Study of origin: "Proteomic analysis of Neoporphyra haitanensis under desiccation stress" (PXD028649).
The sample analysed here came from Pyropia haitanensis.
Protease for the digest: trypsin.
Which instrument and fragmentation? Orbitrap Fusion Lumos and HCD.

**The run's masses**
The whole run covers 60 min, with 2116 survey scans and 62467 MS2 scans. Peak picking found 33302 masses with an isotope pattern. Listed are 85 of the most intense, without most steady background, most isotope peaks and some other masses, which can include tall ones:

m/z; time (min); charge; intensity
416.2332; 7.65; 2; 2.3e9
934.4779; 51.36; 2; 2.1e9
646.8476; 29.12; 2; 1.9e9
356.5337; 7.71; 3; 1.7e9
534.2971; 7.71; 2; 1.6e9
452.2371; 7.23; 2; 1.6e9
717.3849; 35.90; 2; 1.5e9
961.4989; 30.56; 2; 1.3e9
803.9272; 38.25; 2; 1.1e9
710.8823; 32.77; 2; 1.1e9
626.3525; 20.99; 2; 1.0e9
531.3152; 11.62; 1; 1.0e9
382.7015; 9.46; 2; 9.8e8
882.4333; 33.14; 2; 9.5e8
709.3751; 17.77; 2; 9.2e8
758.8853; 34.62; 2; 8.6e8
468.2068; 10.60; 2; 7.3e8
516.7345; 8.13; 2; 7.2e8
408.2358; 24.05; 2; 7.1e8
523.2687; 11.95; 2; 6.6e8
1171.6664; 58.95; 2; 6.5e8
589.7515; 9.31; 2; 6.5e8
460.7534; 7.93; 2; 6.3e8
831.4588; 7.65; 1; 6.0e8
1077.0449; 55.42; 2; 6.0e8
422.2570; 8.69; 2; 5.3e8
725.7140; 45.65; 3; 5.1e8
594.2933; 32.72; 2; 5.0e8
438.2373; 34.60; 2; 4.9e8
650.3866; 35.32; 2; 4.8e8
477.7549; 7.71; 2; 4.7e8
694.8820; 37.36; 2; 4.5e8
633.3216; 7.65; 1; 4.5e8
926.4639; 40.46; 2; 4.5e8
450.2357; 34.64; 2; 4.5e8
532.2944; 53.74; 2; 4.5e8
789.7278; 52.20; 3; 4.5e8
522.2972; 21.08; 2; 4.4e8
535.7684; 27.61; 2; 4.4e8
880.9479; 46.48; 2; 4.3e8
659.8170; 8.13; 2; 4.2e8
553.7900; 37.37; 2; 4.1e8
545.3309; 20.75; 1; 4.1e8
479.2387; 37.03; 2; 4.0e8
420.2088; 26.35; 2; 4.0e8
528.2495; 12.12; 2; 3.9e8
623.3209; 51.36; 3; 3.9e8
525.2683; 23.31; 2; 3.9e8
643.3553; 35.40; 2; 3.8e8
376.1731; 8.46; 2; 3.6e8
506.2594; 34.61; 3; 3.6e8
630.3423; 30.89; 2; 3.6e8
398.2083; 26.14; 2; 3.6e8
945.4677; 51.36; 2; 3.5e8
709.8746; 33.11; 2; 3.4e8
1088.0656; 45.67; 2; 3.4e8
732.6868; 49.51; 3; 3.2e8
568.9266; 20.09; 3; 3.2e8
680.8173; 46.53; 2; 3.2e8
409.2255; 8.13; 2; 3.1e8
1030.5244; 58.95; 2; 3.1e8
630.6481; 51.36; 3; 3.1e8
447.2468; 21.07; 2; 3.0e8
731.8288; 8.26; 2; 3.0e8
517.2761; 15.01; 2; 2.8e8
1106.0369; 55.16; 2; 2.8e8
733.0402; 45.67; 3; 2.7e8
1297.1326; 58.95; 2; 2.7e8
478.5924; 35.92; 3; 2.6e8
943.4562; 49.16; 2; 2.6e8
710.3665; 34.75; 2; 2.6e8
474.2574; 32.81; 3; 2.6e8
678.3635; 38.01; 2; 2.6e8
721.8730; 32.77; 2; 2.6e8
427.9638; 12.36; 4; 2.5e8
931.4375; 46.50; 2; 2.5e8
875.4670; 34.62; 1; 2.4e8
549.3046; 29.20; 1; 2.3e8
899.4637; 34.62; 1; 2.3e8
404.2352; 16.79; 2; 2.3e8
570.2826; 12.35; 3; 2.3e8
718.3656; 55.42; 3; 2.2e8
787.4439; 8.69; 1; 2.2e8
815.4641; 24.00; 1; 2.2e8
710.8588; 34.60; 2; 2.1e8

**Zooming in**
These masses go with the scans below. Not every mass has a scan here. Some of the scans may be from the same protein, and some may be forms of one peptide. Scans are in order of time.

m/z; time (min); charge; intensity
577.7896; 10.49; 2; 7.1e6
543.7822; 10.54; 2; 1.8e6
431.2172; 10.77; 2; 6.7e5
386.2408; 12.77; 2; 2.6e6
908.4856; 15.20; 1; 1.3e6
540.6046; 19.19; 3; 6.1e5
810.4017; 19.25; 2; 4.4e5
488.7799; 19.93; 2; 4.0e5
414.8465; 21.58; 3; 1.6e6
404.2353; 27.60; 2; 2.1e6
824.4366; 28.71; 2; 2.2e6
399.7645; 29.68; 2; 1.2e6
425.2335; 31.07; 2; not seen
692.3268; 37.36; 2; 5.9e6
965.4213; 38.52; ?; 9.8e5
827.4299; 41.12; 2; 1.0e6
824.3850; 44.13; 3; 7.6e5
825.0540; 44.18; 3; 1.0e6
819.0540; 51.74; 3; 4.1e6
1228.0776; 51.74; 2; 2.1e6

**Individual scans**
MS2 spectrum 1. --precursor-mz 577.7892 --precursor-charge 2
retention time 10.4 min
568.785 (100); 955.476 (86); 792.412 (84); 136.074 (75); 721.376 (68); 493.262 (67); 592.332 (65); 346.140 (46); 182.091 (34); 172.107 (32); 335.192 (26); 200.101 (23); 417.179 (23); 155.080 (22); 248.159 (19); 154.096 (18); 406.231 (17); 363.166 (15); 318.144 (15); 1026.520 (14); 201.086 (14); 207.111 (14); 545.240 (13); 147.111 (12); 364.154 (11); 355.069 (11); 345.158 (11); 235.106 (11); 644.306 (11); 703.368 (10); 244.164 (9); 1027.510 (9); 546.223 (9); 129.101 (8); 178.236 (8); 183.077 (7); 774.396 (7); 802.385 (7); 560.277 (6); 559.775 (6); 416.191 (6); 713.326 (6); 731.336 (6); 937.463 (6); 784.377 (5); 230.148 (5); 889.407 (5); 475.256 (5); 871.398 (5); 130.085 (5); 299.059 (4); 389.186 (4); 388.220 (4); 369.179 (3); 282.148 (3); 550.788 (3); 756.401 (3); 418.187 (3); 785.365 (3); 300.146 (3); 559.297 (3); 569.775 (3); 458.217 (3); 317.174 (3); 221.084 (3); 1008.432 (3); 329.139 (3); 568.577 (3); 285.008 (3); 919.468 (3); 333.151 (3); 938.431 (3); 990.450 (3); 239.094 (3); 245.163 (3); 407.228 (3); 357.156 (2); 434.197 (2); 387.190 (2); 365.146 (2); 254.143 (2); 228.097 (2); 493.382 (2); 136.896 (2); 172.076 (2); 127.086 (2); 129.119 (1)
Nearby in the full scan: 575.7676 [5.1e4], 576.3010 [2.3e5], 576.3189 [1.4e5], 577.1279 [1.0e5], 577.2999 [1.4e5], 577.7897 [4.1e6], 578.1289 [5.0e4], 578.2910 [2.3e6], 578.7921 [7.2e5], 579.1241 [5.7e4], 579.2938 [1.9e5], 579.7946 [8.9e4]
Hits:
1. QAYAEVSASTK [near certain]
Interpreted peaks:
mz,ion
147.111,y1
248.159,y2
335.192,y3
406.231,y4
493.262,y5
592.332,y6
721.376,y7
792.412,y8
955.476,y9
1026.520,y10
200.101,b2
363.166,b3
434.197,b4
129.101,y1-H2O
130.085,y1-NH3
230.148,y2-H2O
388.220,y4-H2O
475.256,y5-H2O
703.368,y7-H2O
774.396,y8-H2O
937.463,y9-H2O
938.431,y9-NH3
182.091,b2-H2O
183.077,b2-NH3
345.158,b3-H2O
346.140,b3-NH3
416.191,b4-H2O
417.179,b4-NH3
545.240,b5-H2O
546.223,b5-NH3
644.306,b6-H2O
731.336,b7-H2O
802.385,b8-H2O
889.407,b9-H2O
990.450,b10-H2O
172.107,a2
568.785,precursor-H2O^2
201.086,int. AE
207.111,int. AY-CO
235.106,int. AY
364.154,int. YAE
387.190,int. AEVS
136.074,immonium Y

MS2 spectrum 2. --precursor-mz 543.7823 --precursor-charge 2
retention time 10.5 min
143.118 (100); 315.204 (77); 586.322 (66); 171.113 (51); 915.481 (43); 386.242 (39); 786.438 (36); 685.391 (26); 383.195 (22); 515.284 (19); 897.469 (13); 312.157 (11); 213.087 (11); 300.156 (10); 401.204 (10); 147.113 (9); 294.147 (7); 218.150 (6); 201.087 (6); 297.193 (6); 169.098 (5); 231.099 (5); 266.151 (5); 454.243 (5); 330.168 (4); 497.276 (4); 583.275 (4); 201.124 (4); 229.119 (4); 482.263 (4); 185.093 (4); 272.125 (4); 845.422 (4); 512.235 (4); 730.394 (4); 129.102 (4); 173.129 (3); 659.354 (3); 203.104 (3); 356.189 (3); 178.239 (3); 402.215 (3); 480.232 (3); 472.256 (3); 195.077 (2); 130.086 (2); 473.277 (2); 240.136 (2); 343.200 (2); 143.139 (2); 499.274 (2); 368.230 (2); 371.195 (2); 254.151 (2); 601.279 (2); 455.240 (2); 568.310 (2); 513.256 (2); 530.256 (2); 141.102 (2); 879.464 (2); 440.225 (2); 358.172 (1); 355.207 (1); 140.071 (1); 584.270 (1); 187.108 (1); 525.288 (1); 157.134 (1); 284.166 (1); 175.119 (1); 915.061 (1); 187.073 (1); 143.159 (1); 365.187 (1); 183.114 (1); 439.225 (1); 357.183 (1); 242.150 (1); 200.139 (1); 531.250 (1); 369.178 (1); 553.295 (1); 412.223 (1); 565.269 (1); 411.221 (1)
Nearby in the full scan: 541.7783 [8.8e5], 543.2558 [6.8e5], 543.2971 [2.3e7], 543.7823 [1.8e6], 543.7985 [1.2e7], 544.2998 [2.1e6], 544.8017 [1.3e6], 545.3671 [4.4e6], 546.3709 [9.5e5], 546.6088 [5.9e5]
Hits: no reliable match

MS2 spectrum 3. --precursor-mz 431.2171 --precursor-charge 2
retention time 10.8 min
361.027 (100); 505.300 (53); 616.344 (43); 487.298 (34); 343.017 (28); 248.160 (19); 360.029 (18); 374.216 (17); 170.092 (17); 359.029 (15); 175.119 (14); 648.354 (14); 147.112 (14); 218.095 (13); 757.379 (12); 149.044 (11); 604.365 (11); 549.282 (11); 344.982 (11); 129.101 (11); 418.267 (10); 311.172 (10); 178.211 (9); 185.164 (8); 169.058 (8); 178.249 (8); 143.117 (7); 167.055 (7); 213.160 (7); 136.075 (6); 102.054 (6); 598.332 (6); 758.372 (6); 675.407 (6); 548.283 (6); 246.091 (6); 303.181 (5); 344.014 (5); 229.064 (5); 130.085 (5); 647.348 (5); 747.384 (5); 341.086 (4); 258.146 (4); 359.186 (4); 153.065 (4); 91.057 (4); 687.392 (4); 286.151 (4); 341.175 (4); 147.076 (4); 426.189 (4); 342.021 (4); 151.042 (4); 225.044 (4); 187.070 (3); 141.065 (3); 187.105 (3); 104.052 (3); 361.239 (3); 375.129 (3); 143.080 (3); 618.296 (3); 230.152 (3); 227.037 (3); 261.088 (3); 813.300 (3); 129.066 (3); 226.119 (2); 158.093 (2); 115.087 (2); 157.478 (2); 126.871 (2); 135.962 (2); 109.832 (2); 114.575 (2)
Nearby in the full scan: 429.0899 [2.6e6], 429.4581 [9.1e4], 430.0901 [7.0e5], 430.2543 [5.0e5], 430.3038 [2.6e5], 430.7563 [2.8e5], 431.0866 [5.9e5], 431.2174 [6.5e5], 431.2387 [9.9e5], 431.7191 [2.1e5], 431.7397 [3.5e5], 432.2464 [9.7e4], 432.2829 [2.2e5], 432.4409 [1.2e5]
Hits:
1. NMEIAQR [near certain]
Interpreted peaks:
mz,ion
175.119,y1
303.181,y2
374.216,y3
487.298,y4
616.344,y5
747.384,y6
246.091,b2
375.129,b3
158.093,y1-NH3
286.151,y2-NH3
598.332,y5-H2O
229.064,b2-NH3
218.095,a2
102.054,immonium E
104.052,immonium M

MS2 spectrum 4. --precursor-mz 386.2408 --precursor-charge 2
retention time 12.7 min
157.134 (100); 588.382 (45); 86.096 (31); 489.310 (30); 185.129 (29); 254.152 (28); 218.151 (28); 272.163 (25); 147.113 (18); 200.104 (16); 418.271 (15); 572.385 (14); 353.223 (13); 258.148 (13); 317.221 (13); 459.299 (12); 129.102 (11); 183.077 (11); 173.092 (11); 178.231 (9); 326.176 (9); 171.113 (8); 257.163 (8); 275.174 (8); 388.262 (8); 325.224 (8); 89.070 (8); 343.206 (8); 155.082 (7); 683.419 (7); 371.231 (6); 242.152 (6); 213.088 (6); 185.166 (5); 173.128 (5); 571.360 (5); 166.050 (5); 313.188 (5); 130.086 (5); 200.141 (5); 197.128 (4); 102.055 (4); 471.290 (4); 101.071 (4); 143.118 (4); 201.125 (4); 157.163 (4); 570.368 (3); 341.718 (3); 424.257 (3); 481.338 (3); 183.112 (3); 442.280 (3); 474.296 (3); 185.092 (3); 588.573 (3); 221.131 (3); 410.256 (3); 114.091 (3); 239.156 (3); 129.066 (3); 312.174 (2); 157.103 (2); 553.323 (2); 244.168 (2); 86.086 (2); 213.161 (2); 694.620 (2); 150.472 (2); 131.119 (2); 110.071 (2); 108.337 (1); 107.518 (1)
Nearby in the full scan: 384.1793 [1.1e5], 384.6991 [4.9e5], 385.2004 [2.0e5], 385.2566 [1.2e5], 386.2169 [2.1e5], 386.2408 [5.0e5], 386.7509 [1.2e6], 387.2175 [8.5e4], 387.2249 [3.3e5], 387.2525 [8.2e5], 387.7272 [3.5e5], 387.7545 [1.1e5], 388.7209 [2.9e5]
Hits:
1. AQLALQK [very likely]
Interpreted peaks:
mz,ion
147.113,y1
275.174,y2
388.262,y3
459.299,y4
572.385,y5
200.104,b2
313.188,b3
129.102,y1-H2O
130.086,y1-NH3
257.163,y2-H2O
258.148,y2-NH3
371.231,y3-NH3
683.419,y6-NH3
183.077,b2-NH3
86.096,immonium L/I
101.071,immonium Q

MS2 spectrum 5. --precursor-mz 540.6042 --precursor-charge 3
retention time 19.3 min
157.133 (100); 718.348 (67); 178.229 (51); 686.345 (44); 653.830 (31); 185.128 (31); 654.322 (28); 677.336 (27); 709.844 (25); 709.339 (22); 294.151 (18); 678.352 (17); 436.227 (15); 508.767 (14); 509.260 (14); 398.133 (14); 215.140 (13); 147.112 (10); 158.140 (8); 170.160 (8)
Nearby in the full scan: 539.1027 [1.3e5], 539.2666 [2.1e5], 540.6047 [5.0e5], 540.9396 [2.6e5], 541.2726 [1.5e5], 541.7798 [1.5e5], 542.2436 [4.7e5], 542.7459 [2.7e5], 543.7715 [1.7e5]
Hits:
1. ALEGNDVDKELAAM[Oxidation]K [very likely]
Interpreted peaks:
mz,ion
147.112,y1
294.151,y2
436.227,y4
678.352,y6
653.830,y12^2
718.348,y13^2
185.128,b2
686.345,y13-CH4SO^2
709.339,y13-H2O^2
709.844,y13-NH3^2
157.133,a2

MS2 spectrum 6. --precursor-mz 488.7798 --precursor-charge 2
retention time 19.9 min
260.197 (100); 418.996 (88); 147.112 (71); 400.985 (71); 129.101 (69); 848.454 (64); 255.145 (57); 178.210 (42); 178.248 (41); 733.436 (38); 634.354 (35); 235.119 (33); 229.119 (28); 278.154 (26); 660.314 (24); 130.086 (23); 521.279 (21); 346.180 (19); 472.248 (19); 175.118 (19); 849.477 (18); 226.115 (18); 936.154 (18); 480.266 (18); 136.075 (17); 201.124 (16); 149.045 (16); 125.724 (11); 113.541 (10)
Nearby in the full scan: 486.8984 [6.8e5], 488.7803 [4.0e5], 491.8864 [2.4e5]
Hits:
1. KDVLGSVMK [near certain]
Interpreted peaks:
mz,ion
147.112,y1
278.154,y2
521.279,y5
634.354,y6
733.436,y7
848.454,y8
129.101,y1-H2O
130.086,y1-NH3
226.115,b2-H2O
480.266,precursor-NH3^2

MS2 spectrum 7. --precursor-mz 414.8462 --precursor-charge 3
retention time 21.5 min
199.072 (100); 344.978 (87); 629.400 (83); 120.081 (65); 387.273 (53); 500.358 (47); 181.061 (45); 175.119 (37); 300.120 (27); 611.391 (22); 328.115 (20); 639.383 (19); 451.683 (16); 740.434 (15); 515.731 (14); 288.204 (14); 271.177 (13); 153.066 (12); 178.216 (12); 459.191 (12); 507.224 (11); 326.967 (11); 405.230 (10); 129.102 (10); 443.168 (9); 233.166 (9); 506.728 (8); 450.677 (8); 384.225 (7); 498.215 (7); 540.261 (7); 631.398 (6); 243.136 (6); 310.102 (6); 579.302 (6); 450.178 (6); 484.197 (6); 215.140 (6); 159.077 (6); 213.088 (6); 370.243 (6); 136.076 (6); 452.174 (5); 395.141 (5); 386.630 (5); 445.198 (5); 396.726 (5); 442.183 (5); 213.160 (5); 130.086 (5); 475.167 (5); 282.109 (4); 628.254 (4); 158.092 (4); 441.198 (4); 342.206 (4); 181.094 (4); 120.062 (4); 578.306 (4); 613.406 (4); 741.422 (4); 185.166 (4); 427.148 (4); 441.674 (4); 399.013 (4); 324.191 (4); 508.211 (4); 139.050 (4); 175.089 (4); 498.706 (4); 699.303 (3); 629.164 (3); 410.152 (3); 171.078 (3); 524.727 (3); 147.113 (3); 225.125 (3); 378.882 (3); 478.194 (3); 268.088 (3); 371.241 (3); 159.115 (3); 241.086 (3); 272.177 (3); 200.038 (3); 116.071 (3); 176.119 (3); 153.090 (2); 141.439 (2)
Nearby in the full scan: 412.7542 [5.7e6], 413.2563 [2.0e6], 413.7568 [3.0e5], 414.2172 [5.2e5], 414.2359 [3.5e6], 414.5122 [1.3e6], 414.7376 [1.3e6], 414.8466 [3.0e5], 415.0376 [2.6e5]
Hits: unassigned

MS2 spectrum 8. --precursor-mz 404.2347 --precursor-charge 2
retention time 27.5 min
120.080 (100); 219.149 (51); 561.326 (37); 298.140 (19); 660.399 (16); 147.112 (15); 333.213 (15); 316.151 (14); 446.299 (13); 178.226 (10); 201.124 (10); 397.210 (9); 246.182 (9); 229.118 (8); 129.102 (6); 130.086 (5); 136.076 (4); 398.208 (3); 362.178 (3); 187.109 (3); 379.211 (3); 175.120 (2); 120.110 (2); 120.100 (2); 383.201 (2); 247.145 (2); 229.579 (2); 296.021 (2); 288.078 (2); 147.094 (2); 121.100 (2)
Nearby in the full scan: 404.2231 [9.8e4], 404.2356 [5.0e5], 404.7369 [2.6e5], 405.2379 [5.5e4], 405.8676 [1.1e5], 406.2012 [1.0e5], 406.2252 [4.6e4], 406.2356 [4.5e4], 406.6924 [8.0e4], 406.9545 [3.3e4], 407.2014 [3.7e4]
Hits:
1. FVDLSVK [near certain]
Interpreted peaks:
mz,ion
147.112,y1
246.182,y2
333.213,y3
446.299,y4
561.326,y5
660.399,y6
247.145,b2
362.178,b3
129.102,y1-H2O
130.086,y1-NH3
219.149,a2
187.109,int. SV
201.124,int. LS
229.118,int. DL
298.140,int. DLS-H2O
316.151,int. DLS
120.080,immonium F

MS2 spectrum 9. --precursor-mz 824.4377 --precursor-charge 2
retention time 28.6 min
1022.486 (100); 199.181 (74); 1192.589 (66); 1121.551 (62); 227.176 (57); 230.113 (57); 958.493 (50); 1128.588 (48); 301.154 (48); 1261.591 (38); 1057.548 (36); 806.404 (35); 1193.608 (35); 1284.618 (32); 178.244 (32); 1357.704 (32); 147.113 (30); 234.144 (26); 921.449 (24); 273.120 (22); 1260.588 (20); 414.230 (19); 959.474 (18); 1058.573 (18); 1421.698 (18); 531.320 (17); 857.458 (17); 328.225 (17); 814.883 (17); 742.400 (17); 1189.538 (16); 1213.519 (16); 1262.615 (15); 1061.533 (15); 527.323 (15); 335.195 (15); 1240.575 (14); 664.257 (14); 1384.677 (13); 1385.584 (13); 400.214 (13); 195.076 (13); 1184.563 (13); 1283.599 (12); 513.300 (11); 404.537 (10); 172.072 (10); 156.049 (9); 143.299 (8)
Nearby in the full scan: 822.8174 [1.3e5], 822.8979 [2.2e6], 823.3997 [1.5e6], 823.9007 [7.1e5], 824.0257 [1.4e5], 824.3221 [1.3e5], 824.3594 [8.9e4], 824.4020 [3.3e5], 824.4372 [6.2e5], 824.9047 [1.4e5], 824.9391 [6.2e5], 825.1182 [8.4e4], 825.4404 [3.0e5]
Hits:
1. IITQAVTDM[Oxidation]QGDLVK [near certain]
Interpreted peaks:
mz,ion
147.113,y1
531.320,y5
806.404,y7
921.449,y8
1022.486,y9
1121.551,y10
1192.589,y11
1421.698,y13
227.176,b2
328.225,b3
527.323,b5
513.300,y5-H2O
958.493,y9-CH4SO
1057.548,y10-CH4SO
1128.588,y11-CH4SO
1357.704,y13-CH4SO
1384.677,b13-H2O
199.181,a2
230.113,int. TQ

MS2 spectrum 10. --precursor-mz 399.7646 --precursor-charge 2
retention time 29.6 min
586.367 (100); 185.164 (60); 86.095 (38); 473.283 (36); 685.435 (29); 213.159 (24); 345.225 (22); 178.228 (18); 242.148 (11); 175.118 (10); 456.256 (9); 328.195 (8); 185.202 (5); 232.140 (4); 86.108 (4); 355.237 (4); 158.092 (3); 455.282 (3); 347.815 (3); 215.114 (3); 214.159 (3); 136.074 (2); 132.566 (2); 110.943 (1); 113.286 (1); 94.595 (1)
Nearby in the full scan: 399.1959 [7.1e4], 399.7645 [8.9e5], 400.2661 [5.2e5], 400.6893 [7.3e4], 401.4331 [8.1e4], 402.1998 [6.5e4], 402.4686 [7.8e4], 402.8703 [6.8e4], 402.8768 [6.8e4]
Hits:
1. IVIQLGR [near certain]
Interpreted peaks:
mz,ion
175.118,y1
232.140,y2
345.225,y3
473.283,y4
586.367,y5
685.435,y6
213.159,b2
158.092,y1-NH3
215.114,y2-NH3
328.195,y3-NH3
456.256,y4-NH3
185.164,a2
242.148,int. IQ
86.095,immonium L/I

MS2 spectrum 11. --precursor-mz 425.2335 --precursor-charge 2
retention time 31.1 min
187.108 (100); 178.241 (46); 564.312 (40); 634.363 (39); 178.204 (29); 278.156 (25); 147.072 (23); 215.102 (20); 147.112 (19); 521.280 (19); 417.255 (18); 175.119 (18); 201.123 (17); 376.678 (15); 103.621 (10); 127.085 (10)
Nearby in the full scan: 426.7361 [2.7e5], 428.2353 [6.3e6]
Hits:
1. DVLGSVMK via the M+1 peak [near certain]
Interpreted peaks:
mz,ion
147.112,y1
278.156,y2
521.280,y5
634.363,y6
215.102,b2
187.108,a2

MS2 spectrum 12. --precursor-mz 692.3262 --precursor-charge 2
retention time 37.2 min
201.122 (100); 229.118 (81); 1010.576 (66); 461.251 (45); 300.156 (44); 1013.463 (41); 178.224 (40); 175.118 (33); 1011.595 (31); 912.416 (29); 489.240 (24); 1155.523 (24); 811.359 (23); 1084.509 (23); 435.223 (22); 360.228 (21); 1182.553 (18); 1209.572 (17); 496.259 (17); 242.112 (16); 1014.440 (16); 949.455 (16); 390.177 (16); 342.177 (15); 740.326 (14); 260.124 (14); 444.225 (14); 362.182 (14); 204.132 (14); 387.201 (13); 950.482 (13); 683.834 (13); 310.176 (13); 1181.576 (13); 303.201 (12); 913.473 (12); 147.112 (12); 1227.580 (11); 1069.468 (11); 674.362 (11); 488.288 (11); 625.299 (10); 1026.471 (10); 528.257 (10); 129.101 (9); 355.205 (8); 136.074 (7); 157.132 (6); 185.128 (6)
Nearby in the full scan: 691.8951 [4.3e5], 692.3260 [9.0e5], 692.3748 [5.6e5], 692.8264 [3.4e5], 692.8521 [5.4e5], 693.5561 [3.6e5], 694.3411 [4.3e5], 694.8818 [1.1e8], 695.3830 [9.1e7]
Hits:
1. DLAATTADEWYK [near certain]
Interpreted peaks:
mz,ion
147.112,y1
310.176,y2
496.259,y3
625.299,y4
740.326,y5
811.359,y6
912.416,y7
1013.463,y8
1084.509,y9
1155.523,y10
229.118,b2
300.156,b3
129.101,y1-H2O
201.122,a2
185.128,int. LA
136.074,immonium Y

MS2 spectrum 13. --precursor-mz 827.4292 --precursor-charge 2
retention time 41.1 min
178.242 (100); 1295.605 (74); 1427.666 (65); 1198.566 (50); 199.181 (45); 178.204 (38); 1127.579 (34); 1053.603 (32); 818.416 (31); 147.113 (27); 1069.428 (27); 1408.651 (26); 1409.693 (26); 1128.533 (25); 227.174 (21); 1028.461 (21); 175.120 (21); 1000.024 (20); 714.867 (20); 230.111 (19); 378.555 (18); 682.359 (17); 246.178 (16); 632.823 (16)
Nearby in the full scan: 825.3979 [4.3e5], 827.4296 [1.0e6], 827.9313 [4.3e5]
Hits:
1. IITQAVTDMQGDLVK with a sodium ion in place of a proton (+21.982 Da) (unlocalised) [toss-up]
Interpreted peaks:
mz,ion
147.113,y1
246.178,y2
1028.461,y9
1198.566,y11
1427.666,y13
227.174,b2
1295.605,b12
1408.651,b13
199.181,a2
818.416,precursor-H2O^2
230.111,int. TQ

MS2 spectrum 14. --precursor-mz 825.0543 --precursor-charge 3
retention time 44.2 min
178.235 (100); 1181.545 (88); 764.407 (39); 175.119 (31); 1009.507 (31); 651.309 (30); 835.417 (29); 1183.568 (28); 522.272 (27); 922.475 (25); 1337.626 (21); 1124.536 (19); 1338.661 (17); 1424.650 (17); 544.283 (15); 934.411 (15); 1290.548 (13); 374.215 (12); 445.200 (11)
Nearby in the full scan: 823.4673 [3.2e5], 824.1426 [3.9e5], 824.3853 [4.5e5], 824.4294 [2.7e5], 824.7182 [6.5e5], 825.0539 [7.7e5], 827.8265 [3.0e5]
Hits:
1. TSQQVN[Deamidated]QM[Oxidation]ISGVGDSSALEAFER via the M+2 peak [likely]
2. TSQQVNQ[Deamidated]M[Oxidation]ISGVGDSSALEAFER via the M+2 peak [long shot]
Interpreted peaks for the leading candidate:
mz,ion
175.119,y1
522.272,y4
651.309,y5
764.407,y6
835.417,y7
922.475,y8
1009.507,y9
1124.536,y10
1181.545,y11
1337.626,y13
1424.650,y14
445.200,b4
544.283,b5
934.411,b8

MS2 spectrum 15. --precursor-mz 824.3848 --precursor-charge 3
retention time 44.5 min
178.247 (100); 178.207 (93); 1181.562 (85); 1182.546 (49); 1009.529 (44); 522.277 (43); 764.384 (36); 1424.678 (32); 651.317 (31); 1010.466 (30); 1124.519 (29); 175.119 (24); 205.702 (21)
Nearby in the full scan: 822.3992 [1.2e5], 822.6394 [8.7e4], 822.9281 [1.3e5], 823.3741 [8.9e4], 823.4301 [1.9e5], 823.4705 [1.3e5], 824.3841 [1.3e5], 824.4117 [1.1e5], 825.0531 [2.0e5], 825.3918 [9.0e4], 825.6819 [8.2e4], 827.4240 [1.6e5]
Hits:
1. TSQQVN[Deamidated]QM[Oxidation]ISGVGDSSALEAFER [toss-up]
2. TSQQ[Deamidated]VNQM[Oxidation]ISGVGDSSALEAFER [long shot]
3. TSQQVNQ[Deamidated]M[Oxidation]ISGVGDSSALEAFER [long shot]
4. TSQ[Deamidated]QVNQM[Oxidation]ISGVGDSSALEAFER [long shot]
Interpreted peaks for the leading candidate:
mz,ion
175.119,y1
522.277,y4
651.317,y5
764.384,y6
1124.519,y10
1181.562,y11
1424.678,y14

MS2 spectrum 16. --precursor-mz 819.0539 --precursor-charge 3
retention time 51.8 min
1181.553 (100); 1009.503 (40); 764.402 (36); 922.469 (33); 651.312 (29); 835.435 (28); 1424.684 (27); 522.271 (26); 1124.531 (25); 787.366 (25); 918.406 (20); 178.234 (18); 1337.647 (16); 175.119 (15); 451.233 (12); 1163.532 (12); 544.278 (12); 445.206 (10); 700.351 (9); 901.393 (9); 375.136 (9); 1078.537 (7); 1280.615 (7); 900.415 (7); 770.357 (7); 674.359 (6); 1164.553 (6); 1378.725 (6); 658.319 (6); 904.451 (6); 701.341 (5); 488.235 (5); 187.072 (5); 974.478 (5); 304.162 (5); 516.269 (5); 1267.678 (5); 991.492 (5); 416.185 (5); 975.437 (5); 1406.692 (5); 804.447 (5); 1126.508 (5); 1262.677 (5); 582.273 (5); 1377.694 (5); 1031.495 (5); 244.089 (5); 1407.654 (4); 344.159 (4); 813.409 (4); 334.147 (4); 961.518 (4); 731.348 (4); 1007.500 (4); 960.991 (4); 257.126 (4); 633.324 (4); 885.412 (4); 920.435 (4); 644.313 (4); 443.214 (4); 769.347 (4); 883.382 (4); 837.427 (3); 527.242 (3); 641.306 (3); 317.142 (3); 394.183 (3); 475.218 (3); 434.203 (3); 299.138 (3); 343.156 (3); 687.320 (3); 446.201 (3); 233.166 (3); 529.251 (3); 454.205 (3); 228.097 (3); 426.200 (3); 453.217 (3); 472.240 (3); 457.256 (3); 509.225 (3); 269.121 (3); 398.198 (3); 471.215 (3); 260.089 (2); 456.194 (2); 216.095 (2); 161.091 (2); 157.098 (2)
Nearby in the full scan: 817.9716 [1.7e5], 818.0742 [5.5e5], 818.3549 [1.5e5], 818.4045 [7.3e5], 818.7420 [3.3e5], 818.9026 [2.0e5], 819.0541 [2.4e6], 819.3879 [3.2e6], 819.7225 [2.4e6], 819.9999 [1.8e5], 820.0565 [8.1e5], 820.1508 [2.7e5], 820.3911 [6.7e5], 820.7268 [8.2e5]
Hits:
1. TSQQVNQ[Deamidated]MISGVGDSSALEAFER [likely]
2. TSQQVN[Deamidated]QMISGVGDSSALEAFER [long shot]
Interpreted peaks for the leading candidate:
mz,ion
175.119,y1
304.162,y2
451.233,y3
522.271,y4
651.312,y5
764.402,y6
835.435,y7
922.469,y8
1009.503,y9
1124.531,y10
1181.553,y11
1280.615,y12
1337.647,y13
1424.684,y14
317.142,b3
445.206,b4
544.278,b5
658.319,b6
787.366,b7
918.406,b8
1031.495,b9
434.203,y3-NH3
904.451,y8-H2O
453.217,y8-NH3^2
991.492,y9-H2O
1163.532,y11-H2O
582.273,y11-H2O^2
1407.654,y14-NH3
299.138,b3-H2O
527.242,b5-NH3
769.347,b7-H2O
901.393,b8-NH3
161.091,a2
157.098,int. GV
257.126,int. QQ
260.089,int. GDS
344.159,int. SQQ
375.136,int. NQ[Deamidated]M

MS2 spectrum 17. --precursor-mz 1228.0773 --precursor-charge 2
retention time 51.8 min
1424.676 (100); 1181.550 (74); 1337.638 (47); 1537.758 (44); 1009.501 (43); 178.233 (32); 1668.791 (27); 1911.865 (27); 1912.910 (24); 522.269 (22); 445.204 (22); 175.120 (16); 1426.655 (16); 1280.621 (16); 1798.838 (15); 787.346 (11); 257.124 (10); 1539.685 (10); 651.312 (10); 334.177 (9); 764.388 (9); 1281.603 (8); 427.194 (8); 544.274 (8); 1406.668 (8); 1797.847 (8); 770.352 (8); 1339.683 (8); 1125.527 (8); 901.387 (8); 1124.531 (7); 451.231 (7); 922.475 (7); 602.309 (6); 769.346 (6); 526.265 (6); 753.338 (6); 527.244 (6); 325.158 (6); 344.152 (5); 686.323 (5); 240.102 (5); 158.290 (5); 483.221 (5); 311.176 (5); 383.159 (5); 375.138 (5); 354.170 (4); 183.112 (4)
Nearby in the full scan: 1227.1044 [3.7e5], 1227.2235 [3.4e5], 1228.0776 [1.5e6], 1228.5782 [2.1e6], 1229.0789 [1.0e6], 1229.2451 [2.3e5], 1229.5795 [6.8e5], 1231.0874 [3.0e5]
Hits:
1. TSQQVNQ[Deamidated]MISGVGDSSALEAFER [toss-up]
2. TSQQVN[Deamidated]QMISGVGDSSALEAFER [toss-up]
Same sequence; the site is what is uncertain.
Interpreted peaks for the leading candidate:
mz,ion
175.120,y1
451.231,y3
522.269,y4
651.312,y5
764.388,y6
922.475,y8
1009.501,y9
1124.531,y10
1181.550,y11
1280.621,y12
1337.638,y13
1424.676,y14
1537.758,y15
1668.791,y16
1797.847,y17
1911.865,y18
445.204,b4
544.274,b5
787.346,b7
1406.668,y14-H2O
1125.527,y21-NH3^2
427.194,b4-H2O
526.265,b5-H2O
527.244,b5-NH3
769.346,b7-H2O
901.387,b8-NH3
257.124,int. QQ
1798.838,y17 13C

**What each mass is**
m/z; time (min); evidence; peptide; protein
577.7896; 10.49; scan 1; QAYAEVSASTK; Uncharacterized protein (A0ACC3C2R1)
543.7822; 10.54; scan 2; unassigned; -
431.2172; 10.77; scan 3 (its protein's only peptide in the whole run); NMEIAQR; Uncharacterized protein (A0ACC3CEF4) (rests on one peptide)
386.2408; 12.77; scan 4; AQLALQK; Uncharacterized protein (A0ACC3C2R1)
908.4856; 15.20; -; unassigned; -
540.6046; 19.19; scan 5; ALEGNDVDKELAAM[Oxidation]K; Uncharacterized protein (A0ACC3C2R1)
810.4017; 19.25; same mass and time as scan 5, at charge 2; ALEGNDVDKELAAM[Oxidation]K; Uncharacterized protein (A0ACC3C2R1)
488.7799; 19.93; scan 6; KDVLGSVMK; Uncharacterized protein (A0ACC3BNW6)
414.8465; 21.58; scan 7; unassigned; -
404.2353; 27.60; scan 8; FVDLSVK; Uncharacterized protein (A0ACC3BNW6)
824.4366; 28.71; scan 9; IITQAVTDM[Oxidation]QGDLVK; Uncharacterized protein (A0ACC3C2R1)
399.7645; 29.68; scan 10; IVIQLGR; Uncharacterized protein (A0ACC3C2R1)
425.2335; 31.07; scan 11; DVLGSVMK via the M+1 peak; Uncharacterized protein (A0ACC3BNW6)
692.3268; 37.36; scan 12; DLAATTADEWYK; Uncharacterized protein (A0ACC3C2R1)
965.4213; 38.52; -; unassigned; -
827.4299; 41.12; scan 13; IITQAVTDMQGDLVK plus a sodium ion in place of a proton (+21.982 Da), site not determined (only a guess); Uncharacterized protein (A0ACC3C2R1), if the peptide is right
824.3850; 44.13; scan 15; TSQQVN[Deamidated]QM[Oxidation]ISGVGDSSALEAFER (uncertain); Uncharacterized protein (A0ACC3C2R1)
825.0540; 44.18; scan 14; TSQQVN[Deamidated]QM[Oxidation]ISGVGDSSALEAFER via the M+2 peak (uncertain); Uncharacterized protein (A0ACC3C2R1)
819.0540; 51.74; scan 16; TSQQVNQ[Deamidated]MISGVGDSSALEAFER (uncertain); Uncharacterized protein (A0ACC3C2R1)
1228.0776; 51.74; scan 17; TSQQVNQ[Deamidated]MISGVGDSSALEAFER (site uncertain); Uncharacterized protein (A0ACC3C2R1)

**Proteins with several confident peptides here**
- Scans 1, 4, 5, 9, 10, 12, 14, 15, 16 and 17: 7 peptides of Uncharacterized protein (I4F81_006798, A0ACC3C2R1, Pyropia yezoensis). These scans cover residues 103-109, 319-333, 336-346, 353-364, 366-372, 439-461 and 495-509 of its 542 residues. Scan 13 may belong here too.
- Scans 6, 8 and 11: 3 peptides of Uncharacterized protein (I4F81_002278, A0ACC3BNW6, Pyropia yezoensis). These scans cover residues 61-69 and 168-174 of its 190 residues.